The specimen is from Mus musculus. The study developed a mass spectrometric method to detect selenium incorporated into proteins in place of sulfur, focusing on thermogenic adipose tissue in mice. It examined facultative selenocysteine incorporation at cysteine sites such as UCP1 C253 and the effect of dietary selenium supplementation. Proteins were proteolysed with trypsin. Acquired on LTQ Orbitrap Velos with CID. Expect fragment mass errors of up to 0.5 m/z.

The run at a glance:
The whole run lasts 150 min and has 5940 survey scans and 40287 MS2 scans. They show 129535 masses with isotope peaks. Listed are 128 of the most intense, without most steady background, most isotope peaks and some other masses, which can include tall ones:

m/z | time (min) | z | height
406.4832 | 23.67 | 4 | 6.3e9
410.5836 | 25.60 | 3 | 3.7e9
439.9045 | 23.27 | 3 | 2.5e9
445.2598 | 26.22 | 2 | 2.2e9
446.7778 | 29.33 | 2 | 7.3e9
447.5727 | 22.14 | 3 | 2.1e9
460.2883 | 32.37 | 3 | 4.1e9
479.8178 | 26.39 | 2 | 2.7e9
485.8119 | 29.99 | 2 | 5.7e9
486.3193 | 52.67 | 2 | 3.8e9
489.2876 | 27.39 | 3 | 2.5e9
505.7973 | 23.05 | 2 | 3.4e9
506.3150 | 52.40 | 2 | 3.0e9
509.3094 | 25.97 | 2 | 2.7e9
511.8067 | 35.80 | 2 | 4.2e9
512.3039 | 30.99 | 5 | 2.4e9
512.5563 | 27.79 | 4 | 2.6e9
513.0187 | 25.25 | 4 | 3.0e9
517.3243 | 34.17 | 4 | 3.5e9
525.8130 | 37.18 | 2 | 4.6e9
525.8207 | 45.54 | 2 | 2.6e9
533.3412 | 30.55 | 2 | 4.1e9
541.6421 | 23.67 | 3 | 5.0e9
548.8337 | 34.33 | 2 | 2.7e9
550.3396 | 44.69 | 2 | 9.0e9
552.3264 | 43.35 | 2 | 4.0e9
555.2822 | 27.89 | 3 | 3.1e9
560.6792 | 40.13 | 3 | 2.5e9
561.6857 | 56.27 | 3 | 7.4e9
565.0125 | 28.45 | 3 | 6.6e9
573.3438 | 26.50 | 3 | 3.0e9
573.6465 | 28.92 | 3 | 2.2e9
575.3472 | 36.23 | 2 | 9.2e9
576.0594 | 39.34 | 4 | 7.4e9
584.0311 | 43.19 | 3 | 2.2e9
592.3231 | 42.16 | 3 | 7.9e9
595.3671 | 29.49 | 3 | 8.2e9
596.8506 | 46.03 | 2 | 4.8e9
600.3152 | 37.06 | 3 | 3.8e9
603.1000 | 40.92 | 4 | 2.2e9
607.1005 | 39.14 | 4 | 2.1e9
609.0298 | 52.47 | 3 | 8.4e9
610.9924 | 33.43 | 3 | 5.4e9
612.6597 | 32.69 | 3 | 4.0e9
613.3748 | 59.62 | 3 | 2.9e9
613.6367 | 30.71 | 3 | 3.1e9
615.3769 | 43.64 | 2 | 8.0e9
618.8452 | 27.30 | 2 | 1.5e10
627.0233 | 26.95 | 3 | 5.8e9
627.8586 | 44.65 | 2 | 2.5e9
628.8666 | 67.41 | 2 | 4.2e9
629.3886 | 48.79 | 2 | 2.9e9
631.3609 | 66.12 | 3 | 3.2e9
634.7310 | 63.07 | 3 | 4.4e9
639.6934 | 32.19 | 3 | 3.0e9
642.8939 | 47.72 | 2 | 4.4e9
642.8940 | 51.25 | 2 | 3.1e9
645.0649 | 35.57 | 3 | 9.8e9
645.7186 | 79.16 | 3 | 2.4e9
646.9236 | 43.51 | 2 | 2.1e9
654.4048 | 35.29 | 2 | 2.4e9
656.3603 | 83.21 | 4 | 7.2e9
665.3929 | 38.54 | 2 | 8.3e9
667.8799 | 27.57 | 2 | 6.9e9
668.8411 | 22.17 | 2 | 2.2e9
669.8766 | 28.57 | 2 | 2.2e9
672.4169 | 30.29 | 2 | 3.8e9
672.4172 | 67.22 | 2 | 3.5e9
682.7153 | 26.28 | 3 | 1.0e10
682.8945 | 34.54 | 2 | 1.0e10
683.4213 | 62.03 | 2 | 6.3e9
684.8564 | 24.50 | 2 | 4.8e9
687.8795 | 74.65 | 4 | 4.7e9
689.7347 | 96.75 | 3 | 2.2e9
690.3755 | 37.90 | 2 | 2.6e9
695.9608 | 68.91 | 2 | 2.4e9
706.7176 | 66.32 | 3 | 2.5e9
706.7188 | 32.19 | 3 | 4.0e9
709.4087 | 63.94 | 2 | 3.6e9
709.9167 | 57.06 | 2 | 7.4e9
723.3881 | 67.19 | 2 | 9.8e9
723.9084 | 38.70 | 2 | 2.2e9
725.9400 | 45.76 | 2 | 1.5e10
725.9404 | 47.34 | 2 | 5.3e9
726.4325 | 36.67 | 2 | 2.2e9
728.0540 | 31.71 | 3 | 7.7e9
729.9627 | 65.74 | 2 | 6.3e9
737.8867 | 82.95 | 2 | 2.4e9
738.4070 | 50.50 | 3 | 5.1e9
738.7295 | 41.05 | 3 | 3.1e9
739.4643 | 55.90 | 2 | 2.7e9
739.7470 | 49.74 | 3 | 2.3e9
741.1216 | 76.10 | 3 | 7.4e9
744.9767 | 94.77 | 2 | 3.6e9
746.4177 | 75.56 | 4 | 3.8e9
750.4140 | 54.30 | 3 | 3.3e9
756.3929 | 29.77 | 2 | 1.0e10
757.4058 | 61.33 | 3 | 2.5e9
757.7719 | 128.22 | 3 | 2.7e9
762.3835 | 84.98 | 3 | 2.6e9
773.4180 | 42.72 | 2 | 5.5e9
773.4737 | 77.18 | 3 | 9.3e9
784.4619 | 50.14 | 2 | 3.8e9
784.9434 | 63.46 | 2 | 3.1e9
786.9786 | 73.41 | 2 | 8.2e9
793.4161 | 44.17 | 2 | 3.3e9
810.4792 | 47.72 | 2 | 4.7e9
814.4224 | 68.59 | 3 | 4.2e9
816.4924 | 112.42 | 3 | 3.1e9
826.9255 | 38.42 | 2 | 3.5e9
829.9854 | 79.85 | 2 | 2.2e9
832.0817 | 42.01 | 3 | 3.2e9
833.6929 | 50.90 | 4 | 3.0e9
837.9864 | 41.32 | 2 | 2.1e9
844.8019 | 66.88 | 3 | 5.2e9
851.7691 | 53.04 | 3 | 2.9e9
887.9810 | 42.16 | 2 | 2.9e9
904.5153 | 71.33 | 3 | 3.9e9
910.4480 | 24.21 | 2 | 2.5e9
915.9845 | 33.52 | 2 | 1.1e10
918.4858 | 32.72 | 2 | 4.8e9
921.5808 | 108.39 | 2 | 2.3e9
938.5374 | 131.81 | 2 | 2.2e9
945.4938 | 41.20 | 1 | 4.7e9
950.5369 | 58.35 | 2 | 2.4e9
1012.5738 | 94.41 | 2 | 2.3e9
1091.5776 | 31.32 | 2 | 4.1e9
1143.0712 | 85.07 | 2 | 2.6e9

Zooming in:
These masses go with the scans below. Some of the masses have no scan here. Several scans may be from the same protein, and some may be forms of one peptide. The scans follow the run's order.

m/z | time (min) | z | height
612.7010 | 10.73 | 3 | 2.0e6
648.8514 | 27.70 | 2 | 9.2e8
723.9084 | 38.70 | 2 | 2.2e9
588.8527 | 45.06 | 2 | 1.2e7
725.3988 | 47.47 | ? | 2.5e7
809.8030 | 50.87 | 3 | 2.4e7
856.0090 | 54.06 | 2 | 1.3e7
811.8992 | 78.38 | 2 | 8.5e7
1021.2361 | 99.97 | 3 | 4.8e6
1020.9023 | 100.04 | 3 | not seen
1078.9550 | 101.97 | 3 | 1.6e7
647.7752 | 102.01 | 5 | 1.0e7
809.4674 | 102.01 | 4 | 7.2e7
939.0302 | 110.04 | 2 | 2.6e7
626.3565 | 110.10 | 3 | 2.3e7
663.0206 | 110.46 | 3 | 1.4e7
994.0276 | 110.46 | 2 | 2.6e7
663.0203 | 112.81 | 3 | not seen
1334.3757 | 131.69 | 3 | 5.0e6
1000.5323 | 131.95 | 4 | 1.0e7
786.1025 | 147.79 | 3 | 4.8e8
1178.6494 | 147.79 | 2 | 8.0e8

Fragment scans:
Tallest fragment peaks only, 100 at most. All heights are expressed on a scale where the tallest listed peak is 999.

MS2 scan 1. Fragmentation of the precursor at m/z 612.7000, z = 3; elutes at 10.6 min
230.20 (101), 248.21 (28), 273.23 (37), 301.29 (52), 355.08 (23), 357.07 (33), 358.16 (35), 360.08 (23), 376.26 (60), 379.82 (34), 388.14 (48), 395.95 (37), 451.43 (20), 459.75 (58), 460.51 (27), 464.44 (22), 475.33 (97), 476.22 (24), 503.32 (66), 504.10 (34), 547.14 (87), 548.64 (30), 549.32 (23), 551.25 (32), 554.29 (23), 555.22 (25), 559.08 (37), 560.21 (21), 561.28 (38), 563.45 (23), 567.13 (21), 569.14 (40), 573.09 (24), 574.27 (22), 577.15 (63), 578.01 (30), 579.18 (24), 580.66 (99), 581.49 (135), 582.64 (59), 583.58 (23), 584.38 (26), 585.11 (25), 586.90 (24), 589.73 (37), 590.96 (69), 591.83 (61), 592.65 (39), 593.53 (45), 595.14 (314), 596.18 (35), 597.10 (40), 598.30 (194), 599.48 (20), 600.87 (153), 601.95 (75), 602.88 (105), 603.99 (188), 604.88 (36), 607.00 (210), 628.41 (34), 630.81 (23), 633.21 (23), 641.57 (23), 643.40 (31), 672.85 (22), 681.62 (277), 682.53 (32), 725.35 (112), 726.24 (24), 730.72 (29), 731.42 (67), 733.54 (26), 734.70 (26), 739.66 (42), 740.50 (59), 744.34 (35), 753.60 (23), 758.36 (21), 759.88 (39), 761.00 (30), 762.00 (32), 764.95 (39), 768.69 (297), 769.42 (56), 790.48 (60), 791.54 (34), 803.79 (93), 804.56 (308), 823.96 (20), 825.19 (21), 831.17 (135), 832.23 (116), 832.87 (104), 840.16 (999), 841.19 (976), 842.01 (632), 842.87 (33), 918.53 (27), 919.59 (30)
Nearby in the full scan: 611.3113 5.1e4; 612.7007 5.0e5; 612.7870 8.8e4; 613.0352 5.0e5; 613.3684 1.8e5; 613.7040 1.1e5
Leading candidate: [TMT6plex]-ASSPATSSQGK[TMT6plex]K[TMT6plex] [very strong]
Peak labels:
ion	m/z
y11++	768.69
y9++	681.62
prec-H2O+++	607.00
y10++	725.35
b3	475.33
y6++	547.14
y1	376.26
y3	790.48
b1	301.29
b2	388.14
b6	744.34
y3 M+1	791.54
b5	643.40
y2	733.54
b3 M+1	476.22

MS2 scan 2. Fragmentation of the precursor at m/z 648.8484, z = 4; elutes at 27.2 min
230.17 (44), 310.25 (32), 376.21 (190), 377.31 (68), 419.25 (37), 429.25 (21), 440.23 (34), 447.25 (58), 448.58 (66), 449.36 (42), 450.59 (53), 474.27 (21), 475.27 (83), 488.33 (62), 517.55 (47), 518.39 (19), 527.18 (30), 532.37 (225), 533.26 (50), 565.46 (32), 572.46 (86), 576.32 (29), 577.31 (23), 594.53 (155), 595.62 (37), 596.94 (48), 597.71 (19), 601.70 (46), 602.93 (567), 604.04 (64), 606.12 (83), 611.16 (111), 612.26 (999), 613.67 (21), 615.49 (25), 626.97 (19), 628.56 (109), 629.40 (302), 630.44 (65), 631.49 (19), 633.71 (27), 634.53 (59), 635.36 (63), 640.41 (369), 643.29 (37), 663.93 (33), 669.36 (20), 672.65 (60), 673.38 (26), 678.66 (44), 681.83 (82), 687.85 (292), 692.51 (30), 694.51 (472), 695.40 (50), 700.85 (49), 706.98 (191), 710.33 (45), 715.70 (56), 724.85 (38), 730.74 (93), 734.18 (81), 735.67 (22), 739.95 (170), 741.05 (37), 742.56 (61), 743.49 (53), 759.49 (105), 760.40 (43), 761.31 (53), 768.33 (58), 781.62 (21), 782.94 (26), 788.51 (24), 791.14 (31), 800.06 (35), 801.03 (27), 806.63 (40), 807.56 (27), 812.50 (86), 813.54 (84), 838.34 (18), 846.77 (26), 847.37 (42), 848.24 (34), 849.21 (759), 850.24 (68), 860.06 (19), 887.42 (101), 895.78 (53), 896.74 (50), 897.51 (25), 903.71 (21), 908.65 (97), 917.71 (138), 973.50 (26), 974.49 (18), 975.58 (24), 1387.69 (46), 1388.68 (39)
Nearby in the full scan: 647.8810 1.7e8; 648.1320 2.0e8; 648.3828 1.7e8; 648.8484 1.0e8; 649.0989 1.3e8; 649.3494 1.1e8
Leading candidate: [TMT6plex]-AANREENEIMPPDHLNGVK[TMT6plex] [very strong]
Peak labels:
ion	m/z
b14+++	612.26
b13++	849.21
y9++	602.93
b10++	694.51
b16+++	687.85
y3	532.37
b17+++	706.98
y1	376.21
b18+++	739.95
y9-H2O++	594.53
b14++	917.71
b9++ or y4-H2O	628.56
y5	759.49
b14-H2O++	908.65
b8++	572.46
y2	475.27
y1 M+1	377.31
y3 M+1	533.26
b10	1387.69
y5 M+1	760.40
b10 M+1	1388.68

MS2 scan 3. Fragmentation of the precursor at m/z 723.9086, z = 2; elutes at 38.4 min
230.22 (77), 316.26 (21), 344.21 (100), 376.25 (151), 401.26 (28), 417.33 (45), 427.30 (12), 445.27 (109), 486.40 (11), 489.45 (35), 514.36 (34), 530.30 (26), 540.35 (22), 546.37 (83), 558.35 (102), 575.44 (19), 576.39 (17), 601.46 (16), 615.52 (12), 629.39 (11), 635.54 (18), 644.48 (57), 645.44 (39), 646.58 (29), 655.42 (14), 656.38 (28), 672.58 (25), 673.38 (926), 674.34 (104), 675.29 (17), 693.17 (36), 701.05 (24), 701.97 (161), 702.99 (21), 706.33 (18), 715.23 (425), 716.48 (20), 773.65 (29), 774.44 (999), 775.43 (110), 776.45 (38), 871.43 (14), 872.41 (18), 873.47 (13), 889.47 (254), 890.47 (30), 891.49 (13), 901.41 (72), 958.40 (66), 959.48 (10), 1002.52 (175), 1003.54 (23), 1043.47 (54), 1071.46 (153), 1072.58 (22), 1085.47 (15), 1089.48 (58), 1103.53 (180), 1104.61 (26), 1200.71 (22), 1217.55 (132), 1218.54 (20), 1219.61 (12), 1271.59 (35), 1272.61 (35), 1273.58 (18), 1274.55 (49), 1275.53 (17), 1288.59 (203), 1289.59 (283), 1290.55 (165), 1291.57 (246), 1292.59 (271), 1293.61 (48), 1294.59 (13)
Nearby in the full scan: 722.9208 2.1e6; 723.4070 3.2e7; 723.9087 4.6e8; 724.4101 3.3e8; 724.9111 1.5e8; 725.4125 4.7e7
Leading candidate: [TMT6plex]-NTLDC[Nethylmaleimide]GLK[TMT6plex] [very strong]
Peak labels:
ion	m/z
y4	774.44
b4	673.38
prec-H2O++	715.23
y5	889.47
y7	1103.53
y6	1002.52
b7	1071.46
y1	376.25
y4 M+1	775.43
b2	445.27
b4 M+1	674.34
b3	558.35
b1	344.21
y3	546.37
b5	901.41
b6	958.40
a7	1043.47
a2	417.33
y2	489.45
y5 M+1	890.47
b4-NH3	656.38
a3	530.30
y7 M+1	1104.61
y6 M+1	1003.54
b3-H2O	540.35
b7 M+1	1072.58
a1	316.26
b6 M+1	959.48

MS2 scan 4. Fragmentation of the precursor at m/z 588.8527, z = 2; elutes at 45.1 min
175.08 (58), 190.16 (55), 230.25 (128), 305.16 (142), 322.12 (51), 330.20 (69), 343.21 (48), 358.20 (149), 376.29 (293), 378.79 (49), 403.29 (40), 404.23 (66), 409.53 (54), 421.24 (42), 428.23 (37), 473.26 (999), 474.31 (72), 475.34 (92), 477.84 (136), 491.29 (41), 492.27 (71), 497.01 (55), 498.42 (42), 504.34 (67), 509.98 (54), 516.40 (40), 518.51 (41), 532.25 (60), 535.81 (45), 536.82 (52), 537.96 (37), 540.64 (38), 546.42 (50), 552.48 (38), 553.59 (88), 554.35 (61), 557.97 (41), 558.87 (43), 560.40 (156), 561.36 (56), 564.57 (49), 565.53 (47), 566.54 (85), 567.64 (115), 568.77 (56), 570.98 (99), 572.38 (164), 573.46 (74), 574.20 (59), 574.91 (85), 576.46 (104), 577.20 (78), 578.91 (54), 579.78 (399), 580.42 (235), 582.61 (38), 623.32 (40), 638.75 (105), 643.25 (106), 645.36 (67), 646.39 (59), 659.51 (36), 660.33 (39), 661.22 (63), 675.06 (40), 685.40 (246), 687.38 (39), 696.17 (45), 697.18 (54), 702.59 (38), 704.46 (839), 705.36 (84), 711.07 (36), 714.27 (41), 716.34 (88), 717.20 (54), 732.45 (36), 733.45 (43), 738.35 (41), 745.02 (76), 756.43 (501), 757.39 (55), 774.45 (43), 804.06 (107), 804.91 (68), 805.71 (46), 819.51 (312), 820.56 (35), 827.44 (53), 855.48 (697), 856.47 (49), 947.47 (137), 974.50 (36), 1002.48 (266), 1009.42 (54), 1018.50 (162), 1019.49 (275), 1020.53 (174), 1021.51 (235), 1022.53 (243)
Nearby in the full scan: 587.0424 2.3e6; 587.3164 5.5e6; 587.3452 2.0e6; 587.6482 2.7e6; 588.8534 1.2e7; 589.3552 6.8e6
Leading candidate: [TMT6plex]-QDIVAVFR [very strong]
Peak labels:
ion	m/z
b2	473.26
y6	704.46
b6	855.48
b5	756.43
prec-H2O++	579.78
y7	819.51
b7	1002.48
b4	685.40
b1	358.20
y2-NH3	305.16
y4-NH3	475.34
y6 M+1	705.36
y4	492.27
a1	330.20
y3-NH3	404.23
y1	175.08
b5 M+1	757.39
y2	322.12
b6 M+1	856.47
y3	421.24
b5-H2O	738.35
y6-NH3	687.38
y7 M+1	820.56

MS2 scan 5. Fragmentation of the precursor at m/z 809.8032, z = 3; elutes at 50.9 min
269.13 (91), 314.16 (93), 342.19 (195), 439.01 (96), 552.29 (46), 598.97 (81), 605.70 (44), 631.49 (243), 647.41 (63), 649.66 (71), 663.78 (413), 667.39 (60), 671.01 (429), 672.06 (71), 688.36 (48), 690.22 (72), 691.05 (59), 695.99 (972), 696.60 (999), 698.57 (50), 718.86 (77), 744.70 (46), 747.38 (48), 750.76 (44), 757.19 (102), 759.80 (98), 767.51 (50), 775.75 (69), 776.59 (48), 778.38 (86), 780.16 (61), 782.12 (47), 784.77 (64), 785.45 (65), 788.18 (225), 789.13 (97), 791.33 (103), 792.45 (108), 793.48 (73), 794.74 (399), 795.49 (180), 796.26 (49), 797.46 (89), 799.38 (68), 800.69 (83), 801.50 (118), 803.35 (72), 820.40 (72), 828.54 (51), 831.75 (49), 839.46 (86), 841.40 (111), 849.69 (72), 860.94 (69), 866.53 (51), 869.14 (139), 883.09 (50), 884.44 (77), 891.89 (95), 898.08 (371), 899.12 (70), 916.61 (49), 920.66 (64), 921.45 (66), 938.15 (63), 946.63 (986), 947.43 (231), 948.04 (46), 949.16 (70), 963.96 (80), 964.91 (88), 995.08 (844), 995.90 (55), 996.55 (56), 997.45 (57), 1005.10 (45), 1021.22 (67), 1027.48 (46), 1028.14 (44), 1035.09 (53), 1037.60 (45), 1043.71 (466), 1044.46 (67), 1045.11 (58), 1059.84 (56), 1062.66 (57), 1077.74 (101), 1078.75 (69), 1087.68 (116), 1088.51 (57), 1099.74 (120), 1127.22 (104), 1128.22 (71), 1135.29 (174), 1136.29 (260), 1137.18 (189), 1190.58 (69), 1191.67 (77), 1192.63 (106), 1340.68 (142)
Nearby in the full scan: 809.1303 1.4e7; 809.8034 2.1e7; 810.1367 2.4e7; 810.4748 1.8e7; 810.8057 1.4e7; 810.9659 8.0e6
Leading candidate: C[Nethylmaleimide]LPPPPK[TMT6plex]PPK[TMT6plex]EESGLVR [very strong]
Peak labels:
ion	m/z
y13++	946.63
y14++	995.08
y15++	1043.71
y10++	671.01
y14+++	663.78
y12++	898.08
y13+++	631.49
b2	342.19
y10	1340.68
b7	1087.68
b16++	1127.22
b15++	1077.74
a2	314.16
y11++	849.69
b12++	949.16
b14++	1021.22
b7 M+1	1088.51

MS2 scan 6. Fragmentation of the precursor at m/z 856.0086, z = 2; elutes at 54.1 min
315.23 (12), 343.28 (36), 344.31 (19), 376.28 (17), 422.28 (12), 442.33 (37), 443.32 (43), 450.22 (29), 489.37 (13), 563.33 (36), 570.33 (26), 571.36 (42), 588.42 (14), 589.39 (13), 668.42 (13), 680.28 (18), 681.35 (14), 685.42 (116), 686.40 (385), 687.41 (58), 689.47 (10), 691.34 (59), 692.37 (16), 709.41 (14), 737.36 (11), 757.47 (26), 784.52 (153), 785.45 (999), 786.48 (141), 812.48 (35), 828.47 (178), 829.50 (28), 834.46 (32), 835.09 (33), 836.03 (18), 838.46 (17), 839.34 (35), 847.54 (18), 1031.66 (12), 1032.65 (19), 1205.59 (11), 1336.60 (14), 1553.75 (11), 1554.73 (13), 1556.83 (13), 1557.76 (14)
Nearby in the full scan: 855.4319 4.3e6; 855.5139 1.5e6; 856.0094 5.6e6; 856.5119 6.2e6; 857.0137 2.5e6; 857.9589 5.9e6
Leading candidate: [TMT6plex]-GTYQ[Deamidated]GLTATVLK[TMT6plex] [moderate]
Peak labels:
ion	m/z
y3-NH3	571.36
y3-H2O	570.33
y1	376.28
y2	489.37

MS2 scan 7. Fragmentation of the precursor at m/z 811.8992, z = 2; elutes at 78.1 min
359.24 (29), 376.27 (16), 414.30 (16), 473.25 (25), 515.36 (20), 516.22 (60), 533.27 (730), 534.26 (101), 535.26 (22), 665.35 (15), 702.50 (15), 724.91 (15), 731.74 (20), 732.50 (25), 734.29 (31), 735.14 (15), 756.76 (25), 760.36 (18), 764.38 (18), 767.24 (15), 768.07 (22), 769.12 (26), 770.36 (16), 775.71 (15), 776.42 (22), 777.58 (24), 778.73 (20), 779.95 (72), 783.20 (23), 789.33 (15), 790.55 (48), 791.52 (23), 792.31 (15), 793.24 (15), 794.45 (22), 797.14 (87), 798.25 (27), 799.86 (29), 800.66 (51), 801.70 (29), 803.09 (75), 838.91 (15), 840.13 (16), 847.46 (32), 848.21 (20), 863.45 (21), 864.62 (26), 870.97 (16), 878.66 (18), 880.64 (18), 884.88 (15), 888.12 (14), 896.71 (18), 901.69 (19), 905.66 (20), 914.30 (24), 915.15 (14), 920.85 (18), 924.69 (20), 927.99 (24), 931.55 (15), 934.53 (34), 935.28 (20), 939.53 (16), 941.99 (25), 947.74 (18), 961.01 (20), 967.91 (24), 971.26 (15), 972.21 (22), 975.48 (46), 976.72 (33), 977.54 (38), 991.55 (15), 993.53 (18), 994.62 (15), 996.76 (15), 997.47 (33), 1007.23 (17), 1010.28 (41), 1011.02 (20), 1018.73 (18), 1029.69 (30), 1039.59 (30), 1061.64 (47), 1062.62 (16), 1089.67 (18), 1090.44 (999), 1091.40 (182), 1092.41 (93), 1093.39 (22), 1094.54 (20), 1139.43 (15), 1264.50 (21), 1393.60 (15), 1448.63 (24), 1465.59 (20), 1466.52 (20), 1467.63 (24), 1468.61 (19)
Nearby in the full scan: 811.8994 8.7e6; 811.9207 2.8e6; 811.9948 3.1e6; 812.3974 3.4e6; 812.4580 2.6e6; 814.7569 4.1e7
Leading candidate: [TMT6plex]-EC[Nethylmaleimide]FLQDPFNR [strong]
Peak labels:
ion	m/z
b6	1090.44
y4	533.27
b6 M+1	1091.40
y4 M+1	534.26
y4-NH3	516.22
b5	975.48
b4	847.46
b3	734.29
b1	359.24
b9	1448.63
y6	776.42
y9	1264.50
b3 M+1	735.14

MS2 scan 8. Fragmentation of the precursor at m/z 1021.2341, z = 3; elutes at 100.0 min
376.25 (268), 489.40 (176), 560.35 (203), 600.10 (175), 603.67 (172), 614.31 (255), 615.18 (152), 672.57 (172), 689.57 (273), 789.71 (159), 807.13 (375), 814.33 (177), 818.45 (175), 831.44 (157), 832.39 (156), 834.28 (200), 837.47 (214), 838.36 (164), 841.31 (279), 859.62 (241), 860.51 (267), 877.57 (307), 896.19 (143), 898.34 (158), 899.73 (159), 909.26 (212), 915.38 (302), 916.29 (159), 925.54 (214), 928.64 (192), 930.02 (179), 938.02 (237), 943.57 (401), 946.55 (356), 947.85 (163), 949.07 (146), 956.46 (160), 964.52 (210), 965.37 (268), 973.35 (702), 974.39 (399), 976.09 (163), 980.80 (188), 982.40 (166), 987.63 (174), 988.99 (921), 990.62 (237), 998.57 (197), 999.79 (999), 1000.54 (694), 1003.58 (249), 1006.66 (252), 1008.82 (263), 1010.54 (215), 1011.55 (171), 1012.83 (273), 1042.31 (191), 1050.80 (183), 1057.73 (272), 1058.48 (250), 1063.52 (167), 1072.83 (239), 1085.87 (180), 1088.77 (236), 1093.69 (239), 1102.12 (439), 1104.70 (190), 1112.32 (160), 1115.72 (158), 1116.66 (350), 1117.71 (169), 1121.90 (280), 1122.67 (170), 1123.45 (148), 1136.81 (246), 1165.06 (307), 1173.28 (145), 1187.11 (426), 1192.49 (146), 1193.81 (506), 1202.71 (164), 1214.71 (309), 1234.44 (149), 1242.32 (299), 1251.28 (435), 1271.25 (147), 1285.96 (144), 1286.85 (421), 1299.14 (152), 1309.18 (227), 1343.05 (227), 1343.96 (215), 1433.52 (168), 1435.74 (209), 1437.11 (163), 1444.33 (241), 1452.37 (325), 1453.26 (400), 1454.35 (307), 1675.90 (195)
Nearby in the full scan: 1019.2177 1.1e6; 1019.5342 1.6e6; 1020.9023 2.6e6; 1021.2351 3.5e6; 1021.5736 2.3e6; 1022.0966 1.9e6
Leading candidate: [TMT6plex]-RGLFGVPELSTPEGFQ[Deamidated]VAQEEALK[TMT6plex] [strong]; else [TMT6plex]-RGLFGVPELSTPEGFQVAQEEALK[TMT6plex] with an M+1 precursor [very weak]
Peak labels (top candidate):
ion	m/z
y16++	988.99
b16++	973.35
y18++	1102.12
b20++	1187.11
b13++	807.13
y6	946.55
y8	1116.66
y4	689.57
y1	376.25
b18++	1058.48
b6	859.62
b15++	909.26
y3	560.35
y13	1675.90
y2	489.40
b9++	600.10
y5	818.45
y8 M+1	1117.71
b7	956.46

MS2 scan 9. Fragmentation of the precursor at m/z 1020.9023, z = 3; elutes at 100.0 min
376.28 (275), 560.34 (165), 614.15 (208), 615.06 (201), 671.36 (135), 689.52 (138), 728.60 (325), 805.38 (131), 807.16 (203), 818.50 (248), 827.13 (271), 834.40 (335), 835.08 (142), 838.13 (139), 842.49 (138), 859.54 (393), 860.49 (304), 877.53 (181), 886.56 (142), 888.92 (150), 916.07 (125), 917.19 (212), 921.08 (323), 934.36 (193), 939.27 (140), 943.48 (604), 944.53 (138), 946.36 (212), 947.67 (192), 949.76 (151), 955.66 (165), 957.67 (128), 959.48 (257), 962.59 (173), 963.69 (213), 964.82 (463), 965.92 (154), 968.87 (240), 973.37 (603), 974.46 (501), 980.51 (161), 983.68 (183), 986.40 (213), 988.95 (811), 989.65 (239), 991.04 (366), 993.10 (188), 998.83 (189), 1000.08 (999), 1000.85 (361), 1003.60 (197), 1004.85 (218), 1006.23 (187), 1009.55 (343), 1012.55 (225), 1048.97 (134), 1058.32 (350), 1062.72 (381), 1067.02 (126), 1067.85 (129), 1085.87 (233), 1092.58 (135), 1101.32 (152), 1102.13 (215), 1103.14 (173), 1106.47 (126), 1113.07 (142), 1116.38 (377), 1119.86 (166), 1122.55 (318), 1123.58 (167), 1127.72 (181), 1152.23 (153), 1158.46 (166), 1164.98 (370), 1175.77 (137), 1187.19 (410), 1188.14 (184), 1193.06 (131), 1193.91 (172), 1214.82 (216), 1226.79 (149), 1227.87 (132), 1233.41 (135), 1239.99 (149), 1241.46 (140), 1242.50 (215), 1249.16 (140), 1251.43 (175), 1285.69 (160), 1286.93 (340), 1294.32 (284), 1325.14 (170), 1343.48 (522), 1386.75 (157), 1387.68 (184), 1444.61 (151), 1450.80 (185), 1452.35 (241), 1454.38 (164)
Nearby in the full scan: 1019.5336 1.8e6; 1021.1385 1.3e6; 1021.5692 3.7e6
Relative to scan 8, this peptide measures about 1.00 Da lighter. Shared peaks include that scan's b18++, y1, y3, y4, y5, y6, y8 and y16++.
Leading candidate: [TMT6plex]-RGLFGVPELSTPEGFQVAQEEALK[TMT6plex] [very strong]
Peak labels:
ion	m/z
y16++	988.95
b16++	973.37
b23++	1343.48
b6	859.54
y8	1116.38
b18++	1058.32
b22++	1286.93
b19++	1122.55
y1	376.28
y5	818.50
y6	946.36
b13++	807.16
b21++	1251.43
y3	560.34
b10	1285.69
b11	1386.75
y13++	838.13
b6-NH3	842.49
y4	689.52

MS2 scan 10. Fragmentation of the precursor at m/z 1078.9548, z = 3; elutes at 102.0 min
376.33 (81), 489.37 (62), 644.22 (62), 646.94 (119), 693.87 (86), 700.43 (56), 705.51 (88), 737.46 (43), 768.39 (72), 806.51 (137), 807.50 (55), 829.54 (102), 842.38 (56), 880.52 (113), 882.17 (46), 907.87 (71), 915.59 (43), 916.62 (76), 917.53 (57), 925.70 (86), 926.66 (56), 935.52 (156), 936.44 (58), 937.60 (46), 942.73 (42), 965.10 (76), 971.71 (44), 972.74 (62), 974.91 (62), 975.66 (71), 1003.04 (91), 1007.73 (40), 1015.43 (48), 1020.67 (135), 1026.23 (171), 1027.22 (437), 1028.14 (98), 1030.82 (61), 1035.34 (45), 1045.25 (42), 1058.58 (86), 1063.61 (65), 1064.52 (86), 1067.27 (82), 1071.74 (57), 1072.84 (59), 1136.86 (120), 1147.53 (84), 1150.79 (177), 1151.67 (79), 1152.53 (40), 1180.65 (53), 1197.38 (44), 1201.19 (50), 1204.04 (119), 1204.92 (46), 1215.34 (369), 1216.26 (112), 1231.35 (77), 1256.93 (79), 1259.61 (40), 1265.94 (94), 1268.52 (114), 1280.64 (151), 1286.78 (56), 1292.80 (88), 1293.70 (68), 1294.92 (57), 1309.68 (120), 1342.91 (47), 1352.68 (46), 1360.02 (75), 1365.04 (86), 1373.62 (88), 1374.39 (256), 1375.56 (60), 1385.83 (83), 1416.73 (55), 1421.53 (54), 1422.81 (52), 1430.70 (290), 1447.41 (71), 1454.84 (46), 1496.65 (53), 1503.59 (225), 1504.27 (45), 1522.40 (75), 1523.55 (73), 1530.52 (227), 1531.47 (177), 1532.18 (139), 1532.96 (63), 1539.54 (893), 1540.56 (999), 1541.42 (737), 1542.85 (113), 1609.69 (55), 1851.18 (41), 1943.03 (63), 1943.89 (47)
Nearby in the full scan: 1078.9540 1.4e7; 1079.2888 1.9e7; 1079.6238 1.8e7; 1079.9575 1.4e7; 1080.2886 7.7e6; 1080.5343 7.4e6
Leading candidate: [TMT6plex]-LK[TMT6plex]ELESQVSC[Nethylmaleimide]LEK[TMT6plex]ETSELK[TMT6plex] [very strong]
Peak labels:
ion	m/z
b14++	1215.34
b18++	1430.70
b13++	1150.79
y6	935.52
y5	806.51
b16++	1309.68
y7++	646.94
y16++	1204.04
y17++	1268.52
b3	829.54
b15++	1265.94
b17++	1373.62
y7	1292.80
y4	705.51
y11++ or b4-NH3	925.70
b8++	693.87
b17-H2O++	1365.04
y15++	1147.53
b8	1385.83
y1	376.33
y7 M+1	1293.70
b12	1943.03
y2	489.37
y6 M+1	936.44
b5	1071.74
b7	1286.78
b2	700.43
y5 M+1	807.50
b12 M+1	1943.89
b9-H2O	1454.84
y10++	882.17
b4	942.73

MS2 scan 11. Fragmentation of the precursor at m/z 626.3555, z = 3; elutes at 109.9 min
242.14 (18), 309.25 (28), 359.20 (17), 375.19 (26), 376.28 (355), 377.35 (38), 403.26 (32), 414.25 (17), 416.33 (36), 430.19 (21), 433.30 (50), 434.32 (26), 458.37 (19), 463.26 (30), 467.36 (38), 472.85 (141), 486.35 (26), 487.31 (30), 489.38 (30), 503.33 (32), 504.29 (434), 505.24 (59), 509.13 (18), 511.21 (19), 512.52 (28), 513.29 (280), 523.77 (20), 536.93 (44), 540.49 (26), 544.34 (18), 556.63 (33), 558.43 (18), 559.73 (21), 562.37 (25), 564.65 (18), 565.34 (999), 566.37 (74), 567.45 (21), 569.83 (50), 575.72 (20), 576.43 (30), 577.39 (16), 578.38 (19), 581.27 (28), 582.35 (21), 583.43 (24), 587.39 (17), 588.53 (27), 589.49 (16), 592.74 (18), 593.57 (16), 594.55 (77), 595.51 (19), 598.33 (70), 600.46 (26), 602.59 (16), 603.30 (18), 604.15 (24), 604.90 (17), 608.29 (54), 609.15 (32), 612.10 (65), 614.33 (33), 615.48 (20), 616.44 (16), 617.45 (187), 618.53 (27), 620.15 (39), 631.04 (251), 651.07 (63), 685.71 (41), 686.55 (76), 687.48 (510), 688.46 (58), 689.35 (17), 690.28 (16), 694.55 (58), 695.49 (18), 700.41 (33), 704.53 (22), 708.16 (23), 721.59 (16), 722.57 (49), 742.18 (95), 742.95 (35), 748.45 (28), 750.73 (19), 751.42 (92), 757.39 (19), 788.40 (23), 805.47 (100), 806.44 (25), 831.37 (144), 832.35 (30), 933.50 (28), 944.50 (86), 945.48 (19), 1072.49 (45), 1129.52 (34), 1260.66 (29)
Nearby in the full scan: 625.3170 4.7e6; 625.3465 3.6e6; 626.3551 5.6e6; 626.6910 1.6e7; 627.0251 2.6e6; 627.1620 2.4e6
Leading candidate: [TMT6plex]-EPMLMIQGMLQK[TMT6plex] [very strong]
Peak labels:
ion	m/z
b8++	565.34
b10++	687.48
y2	504.29
y1	376.28
b9++	631.04
y3	617.45
b5	831.37
b6++	472.85
y5	805.47
b11-H2O++	742.18
b11++	751.42
b6	944.50
y2 M+1	505.24
b7	1072.49
y6++	467.36
y1 M+1	377.35
b8	1129.52
b4	700.41
y2-NH3	487.31
b5 M+1	832.35
b9	1260.66
y4	748.45
y6	933.50
y3 M+1	618.53
y2-H2O	486.35
y5 M+1	806.44
y5-NH3	788.40
b6 M+1	945.48

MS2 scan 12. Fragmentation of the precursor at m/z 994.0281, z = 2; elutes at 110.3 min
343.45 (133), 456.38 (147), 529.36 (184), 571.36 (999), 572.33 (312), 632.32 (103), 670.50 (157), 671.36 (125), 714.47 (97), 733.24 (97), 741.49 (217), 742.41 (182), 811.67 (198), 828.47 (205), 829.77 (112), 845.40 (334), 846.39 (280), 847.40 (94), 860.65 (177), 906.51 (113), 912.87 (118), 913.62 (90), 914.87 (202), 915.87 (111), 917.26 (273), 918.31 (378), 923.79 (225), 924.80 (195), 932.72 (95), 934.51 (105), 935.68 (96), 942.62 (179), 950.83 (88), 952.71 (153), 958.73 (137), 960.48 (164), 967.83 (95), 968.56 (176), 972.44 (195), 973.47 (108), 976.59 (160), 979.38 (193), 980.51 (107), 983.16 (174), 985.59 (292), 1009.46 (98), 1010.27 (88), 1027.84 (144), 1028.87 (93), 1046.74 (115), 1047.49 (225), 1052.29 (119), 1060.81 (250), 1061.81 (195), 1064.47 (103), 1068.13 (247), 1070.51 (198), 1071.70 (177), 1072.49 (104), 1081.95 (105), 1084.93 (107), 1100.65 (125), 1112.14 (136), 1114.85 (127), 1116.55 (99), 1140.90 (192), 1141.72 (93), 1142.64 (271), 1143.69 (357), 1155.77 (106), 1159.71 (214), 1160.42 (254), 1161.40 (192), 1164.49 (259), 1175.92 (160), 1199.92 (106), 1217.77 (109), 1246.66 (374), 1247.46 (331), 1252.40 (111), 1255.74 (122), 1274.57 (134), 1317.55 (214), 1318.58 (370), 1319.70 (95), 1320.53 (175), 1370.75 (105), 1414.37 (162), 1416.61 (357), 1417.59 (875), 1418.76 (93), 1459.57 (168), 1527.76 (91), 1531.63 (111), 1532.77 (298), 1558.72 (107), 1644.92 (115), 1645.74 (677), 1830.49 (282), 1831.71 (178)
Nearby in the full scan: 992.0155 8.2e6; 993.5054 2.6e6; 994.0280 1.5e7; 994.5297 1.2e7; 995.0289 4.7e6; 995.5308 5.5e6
Leading candidate: [TMT6plex]-ILDVASLEALNEC[Nethylmaleimide]SR [very strong]
Peak labels:
ion	m/z
b3	571.36
y10	1246.66
y12	1416.61
y10 M+1	1247.46
b3 M+1	572.33
y6	846.39
b5	741.49
y11	1317.55
b6	828.47
b4	670.50
b2	456.38
y14	1644.92
y13	1531.63
y5	733.24
y6 M+1	847.40
a7	913.62

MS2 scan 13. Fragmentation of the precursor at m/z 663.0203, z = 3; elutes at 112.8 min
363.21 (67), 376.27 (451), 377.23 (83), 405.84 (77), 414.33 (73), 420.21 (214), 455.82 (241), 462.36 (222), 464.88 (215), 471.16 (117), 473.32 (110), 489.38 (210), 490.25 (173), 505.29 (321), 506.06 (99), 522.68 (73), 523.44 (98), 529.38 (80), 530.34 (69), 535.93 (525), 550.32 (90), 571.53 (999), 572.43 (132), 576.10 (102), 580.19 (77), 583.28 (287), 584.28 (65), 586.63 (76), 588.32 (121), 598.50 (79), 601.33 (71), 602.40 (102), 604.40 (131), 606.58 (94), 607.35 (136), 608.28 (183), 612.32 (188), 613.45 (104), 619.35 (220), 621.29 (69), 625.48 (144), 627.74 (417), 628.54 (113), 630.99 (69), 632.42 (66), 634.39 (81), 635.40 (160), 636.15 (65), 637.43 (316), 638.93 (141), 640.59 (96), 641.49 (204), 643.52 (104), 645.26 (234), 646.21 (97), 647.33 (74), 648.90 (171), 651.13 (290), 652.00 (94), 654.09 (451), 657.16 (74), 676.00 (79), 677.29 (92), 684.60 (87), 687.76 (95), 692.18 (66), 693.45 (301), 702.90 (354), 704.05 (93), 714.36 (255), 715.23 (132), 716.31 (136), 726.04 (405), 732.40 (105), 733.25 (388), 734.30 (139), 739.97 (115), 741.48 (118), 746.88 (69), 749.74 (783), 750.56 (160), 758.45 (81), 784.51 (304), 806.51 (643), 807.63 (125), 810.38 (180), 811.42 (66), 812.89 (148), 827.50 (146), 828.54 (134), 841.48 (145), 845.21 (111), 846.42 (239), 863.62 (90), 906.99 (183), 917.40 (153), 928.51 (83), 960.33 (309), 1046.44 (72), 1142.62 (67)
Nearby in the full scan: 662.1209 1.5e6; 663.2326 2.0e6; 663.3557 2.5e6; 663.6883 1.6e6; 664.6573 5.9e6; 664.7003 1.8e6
Same neutral mass as scan 12, at another charge, but 3 min later. Recurring here: scan 12's b5, y5 and y6.
Leading candidate: [TMT6plex]-ILDVASLEALNEC[Nethylmaleimide]SR [very strong]
Peak labels:
ion	m/z
b9++ or b3	571.53
b12++	749.74
b8++	535.93
b10++	627.74
y5	733.25
y6	846.42
y4	619.35
b14++	906.99
y7	917.40
y5 M+1	734.30
b5	741.48
b13++	863.62
b11-H2O++	676.00
y9++	580.19
prec-H2O+++	657.16
y8	1046.44
y4-H2O	601.33
y9-NH3	1142.62

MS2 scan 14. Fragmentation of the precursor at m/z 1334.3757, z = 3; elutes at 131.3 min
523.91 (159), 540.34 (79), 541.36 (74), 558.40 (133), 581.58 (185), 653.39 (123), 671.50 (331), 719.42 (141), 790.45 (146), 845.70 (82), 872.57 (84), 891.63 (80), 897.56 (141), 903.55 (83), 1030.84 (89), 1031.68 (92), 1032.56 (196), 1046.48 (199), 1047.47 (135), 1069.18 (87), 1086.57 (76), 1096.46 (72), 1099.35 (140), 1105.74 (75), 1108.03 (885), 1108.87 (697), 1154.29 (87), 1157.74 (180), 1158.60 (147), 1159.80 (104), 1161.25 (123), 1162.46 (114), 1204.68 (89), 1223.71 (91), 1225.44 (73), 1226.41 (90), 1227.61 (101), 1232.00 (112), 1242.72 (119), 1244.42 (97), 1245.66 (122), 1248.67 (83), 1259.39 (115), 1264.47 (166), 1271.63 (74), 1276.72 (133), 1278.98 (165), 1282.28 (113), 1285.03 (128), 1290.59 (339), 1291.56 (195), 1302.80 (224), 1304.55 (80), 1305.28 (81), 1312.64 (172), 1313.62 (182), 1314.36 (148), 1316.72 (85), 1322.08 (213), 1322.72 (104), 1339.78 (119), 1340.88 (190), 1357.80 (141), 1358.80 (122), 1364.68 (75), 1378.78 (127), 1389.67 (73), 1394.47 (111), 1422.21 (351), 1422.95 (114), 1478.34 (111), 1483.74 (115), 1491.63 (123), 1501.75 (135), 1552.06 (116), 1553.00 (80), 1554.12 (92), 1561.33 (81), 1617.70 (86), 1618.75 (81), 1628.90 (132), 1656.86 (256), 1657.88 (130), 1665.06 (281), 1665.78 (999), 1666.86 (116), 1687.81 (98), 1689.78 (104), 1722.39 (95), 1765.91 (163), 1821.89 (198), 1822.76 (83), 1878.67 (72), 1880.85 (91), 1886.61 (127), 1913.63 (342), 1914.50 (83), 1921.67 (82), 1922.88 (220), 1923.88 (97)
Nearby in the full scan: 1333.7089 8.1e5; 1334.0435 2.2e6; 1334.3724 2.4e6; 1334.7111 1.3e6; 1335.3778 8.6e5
Leading candidate: [TMT6plex]-QLSLPEFISLPVGTVENQQGQDIDDNWVK[TMT6plex]DR with an M+2 precursor [weak]; else [TMT6plex]-QLSLPEFISLPVGTVEN[Deamidated]QQGQDIDDNWVK[TMT6plex]DR with an M+1 precursor [very weak]; else [TMT6plex]-QLSLPEFISLPVGTVENQQ[Deamidated]GQDIDDNWVK[TMT6plex]DR with an M+1 precursor [very weak]; else [TMT6plex]-QLSLPEFISLPVGTVENQ[Deamidated]QGQDIDDNWVK[TMT6plex]DR with an M+1 precursor [very weak]
Peak labels (top candidate):
ion	m/z
y23++	1422.21
b4	671.50
y27++	1665.06
y21++	1322.08
y6	1046.48
y30++	1821.89
b10-NH3	1340.88
y7++	581.58
b8	1157.74
y6++	523.91
b8 M+1	1158.60
b10	1357.80
b6	897.56
y6 M+1	1047.47
y8	1276.72
b3	558.40
b4-H2O	653.39
b10 M+1	1358.80
b10-H2O	1339.78
y25++	1552.06
y24++	1478.34
y12	1689.78
b12	1554.12
y19++	1223.71
y15++	1030.84
y12++	845.70
b3-H2O	540.34
y9	1389.67

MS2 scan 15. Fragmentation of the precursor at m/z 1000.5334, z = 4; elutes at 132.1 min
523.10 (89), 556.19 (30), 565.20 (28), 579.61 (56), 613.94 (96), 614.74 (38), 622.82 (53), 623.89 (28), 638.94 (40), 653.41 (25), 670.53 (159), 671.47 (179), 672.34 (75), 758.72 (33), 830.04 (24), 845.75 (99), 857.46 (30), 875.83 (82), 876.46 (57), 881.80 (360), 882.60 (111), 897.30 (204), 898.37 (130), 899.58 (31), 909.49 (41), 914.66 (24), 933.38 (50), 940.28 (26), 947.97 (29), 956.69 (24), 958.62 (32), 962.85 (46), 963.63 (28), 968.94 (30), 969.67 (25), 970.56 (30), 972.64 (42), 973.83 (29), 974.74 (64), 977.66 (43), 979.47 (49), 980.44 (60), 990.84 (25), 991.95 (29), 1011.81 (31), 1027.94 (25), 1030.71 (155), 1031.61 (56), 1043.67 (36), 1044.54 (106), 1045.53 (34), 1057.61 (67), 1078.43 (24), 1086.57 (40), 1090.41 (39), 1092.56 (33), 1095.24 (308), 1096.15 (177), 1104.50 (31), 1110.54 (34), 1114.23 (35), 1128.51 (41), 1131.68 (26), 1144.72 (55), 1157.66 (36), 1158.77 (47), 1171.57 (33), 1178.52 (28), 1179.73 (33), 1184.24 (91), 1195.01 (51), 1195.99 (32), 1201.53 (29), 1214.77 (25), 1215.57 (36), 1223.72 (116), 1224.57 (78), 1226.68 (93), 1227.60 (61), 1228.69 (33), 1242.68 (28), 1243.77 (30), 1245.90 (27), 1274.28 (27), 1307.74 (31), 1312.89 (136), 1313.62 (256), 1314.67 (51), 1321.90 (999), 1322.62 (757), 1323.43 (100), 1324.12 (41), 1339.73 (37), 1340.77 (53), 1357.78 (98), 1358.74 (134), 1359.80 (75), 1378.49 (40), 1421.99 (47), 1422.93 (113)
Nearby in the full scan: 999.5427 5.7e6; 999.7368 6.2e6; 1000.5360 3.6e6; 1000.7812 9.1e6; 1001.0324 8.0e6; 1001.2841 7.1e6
Leading candidate: [TMT6plex]-QLSLPEFISLPVGTVENQQGQDIDDNWVK[TMT6plex]DR [very strong]
Peak labels:
ion	m/z
y21++	1321.90
y21+++	881.80
y16++	1095.24
b6 or b15-H2O++	897.30
b4	671.47
y15++	1030.71
y21-H2O++	1312.89
y19++	1223.72
b7	1044.54
y12++	845.75
b10	1357.78
b9-H2O	1226.68
b20++	1184.24
b4 M+1	672.34
b8	1157.66
b7 M+1	1045.53

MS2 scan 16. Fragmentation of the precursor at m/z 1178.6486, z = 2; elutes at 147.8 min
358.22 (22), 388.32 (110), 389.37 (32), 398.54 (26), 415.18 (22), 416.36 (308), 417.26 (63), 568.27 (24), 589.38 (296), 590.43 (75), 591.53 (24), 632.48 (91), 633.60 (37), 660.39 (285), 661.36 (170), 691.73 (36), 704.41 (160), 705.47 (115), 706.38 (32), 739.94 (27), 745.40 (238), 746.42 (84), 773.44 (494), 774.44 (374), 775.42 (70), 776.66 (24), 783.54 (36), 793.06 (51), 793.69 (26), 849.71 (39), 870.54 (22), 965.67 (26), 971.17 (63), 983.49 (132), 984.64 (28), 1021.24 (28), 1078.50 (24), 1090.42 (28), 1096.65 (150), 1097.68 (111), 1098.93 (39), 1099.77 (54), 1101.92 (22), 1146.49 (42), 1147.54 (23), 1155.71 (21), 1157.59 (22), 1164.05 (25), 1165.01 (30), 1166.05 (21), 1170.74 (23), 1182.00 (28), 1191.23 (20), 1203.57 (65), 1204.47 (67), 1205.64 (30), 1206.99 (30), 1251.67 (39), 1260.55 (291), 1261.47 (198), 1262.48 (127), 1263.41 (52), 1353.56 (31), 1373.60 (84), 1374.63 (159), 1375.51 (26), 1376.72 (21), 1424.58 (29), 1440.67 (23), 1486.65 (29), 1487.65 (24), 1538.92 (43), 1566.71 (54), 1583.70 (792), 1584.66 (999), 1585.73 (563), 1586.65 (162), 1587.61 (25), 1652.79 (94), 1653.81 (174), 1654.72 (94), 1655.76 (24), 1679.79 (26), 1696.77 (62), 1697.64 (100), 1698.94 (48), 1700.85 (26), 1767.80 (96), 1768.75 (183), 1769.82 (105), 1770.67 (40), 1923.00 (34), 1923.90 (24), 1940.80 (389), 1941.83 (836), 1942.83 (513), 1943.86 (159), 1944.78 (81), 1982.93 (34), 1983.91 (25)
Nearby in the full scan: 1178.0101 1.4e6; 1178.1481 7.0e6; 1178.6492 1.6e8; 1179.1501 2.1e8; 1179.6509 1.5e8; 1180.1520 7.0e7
Leading candidate: [TMT6plex]-SVPFLPLLGGC[Nethylmaleimide]VDDTILSR [very strong]
Peak labels:
ion	m/z
y14	1583.70
b5	773.44
y17	1940.80
b2	416.36
y5	589.38
y11	1260.55
b4	660.39
a5	745.40
y11 M+1	1261.47
y6	704.41
b8	1096.65
b7	983.49
b8 M+1	1097.68
a2	388.32
b14	1767.80
b13	1652.79
a4	632.48
y12	1373.60
y5 M+1	590.43
y10	1203.57
y17++	971.17
b2 M+1	417.26
y15	1696.77
y14-NH3	1566.71
y9	1146.49
y17-H2O	1923.00
y13	1486.65
b7 M+1	984.64
b7-H2O	965.67
y15-NH3	1679.79
y13 M+1	1487.65
y9 M+1	1147.54
b6	870.54
y3-NH3	358.22

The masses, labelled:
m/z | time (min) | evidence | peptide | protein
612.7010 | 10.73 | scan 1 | [TMT6plex]-ASSPATSSQGK[TMT6plex]K[TMT6plex] | Rrbp1
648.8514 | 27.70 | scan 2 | [TMT6plex]-AANREENEIMPPDHLNGVK[TMT6plex] | Sdf4
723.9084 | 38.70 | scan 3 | [TMT6plex]-NTLDC[Nethylmaleimide]GLK[TMT6plex] | Slc25a1
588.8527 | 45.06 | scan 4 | [TMT6plex]-QDIVAVFR | Mrpl10
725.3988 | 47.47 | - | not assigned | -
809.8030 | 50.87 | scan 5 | C[Nethylmaleimide]LPPPPK[TMT6plex]PPK[TMT6plex]EESGLVR | Mrpl10
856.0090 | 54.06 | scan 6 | [TMT6plex]-GTYQ[Deamidated]GLTATVLK[TMT6plex] (uncertain) | Slc25a1, if the peptide is right
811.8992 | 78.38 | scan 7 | [TMT6plex]-EC[Nethylmaleimide]FLQDPFNR | Mipep
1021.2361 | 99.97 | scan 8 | [TMT6plex]-RGLFGVPELSTPEGFQ[Deamidated]VAQEEALK[TMT6plex] | Mipep
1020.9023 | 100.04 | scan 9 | [TMT6plex]-RGLFGVPELSTPEGFQVAQEEALK[TMT6plex] | Mipep
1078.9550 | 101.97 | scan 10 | [TMT6plex]-LK[TMT6plex]ELESQVSC[Nethylmaleimide]LEK[TMT6plex]ETSELK[TMT6plex] | Rrbp1
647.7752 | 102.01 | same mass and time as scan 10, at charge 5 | [TMT6plex]-LK[TMT6plex]ELESQVSC[Nethylmaleimide]LEK[TMT6plex]ETSELK[TMT6plex] | Rrbp1
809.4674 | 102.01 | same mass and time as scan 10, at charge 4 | [TMT6plex]-LK[TMT6plex]ELESQVSC[Nethylmaleimide]LEK[TMT6plex]ETSELK[TMT6plex] | Rrbp1
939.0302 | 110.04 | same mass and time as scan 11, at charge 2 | [TMT6plex]-EPMLMIQGMLQK[TMT6plex] | Mipep
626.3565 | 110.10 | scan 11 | [TMT6plex]-EPMLMIQGMLQK[TMT6plex] | Mipep
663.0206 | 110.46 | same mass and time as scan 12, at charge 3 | [TMT6plex]-ILDVASLEALNEC[Nethylmaleimide]SR | Gcn1
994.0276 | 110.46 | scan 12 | [TMT6plex]-ILDVASLEALNEC[Nethylmaleimide]SR | Gcn1
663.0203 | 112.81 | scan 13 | [TMT6plex]-ILDVASLEALNEC[Nethylmaleimide]SR | Gcn1
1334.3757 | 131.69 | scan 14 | [TMT6plex]-QLSLPEFISLPVGTVENQQGQDIDDNWVK[TMT6plex]DR with an M+2 precursor (uncertain) | Sdf4
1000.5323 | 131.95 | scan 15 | [TMT6plex]-QLSLPEFISLPVGTVENQQGQDIDDNWVK[TMT6plex]DR | Sdf4
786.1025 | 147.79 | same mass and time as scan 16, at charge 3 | [TMT6plex]-SVPFLPLLGGC[Nethylmaleimide]VDDTILSR | Mrpl10
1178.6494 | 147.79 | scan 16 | [TMT6plex]-SVPFLPLLGGC[Nethylmaleimide]VDDTILSR | Mrpl10

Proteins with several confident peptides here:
- Scans 1 and 10: 2 peptides of Ribosome-binding protein 1 (Rrbp1, Q99PL5). These scans cover residues 189-200 and 1189-1207 of its 1605 residues.
- Scans 2, 14 and 15: 2 peptides of 45 kDa calcium-binding protein (Sdf4, Q61112). These scans cover residues 47-65 and 251-281 of its 361 residues.
- Scans 4, 5 and 16: 3 peptides of Large ribosomal subunit protein uL10m (Mrpl10, Q3TBW2). These scans cover residues 64-80, 84-91 and 170-188 of its 262 residues.
- Scans 7, 8, 9 and 11: 3 peptides of Mitochondrial intermediate peptidase (Mipep, A6H611). These scans cover residues 61-84, 646-655 and 673-684 of its 711 residues.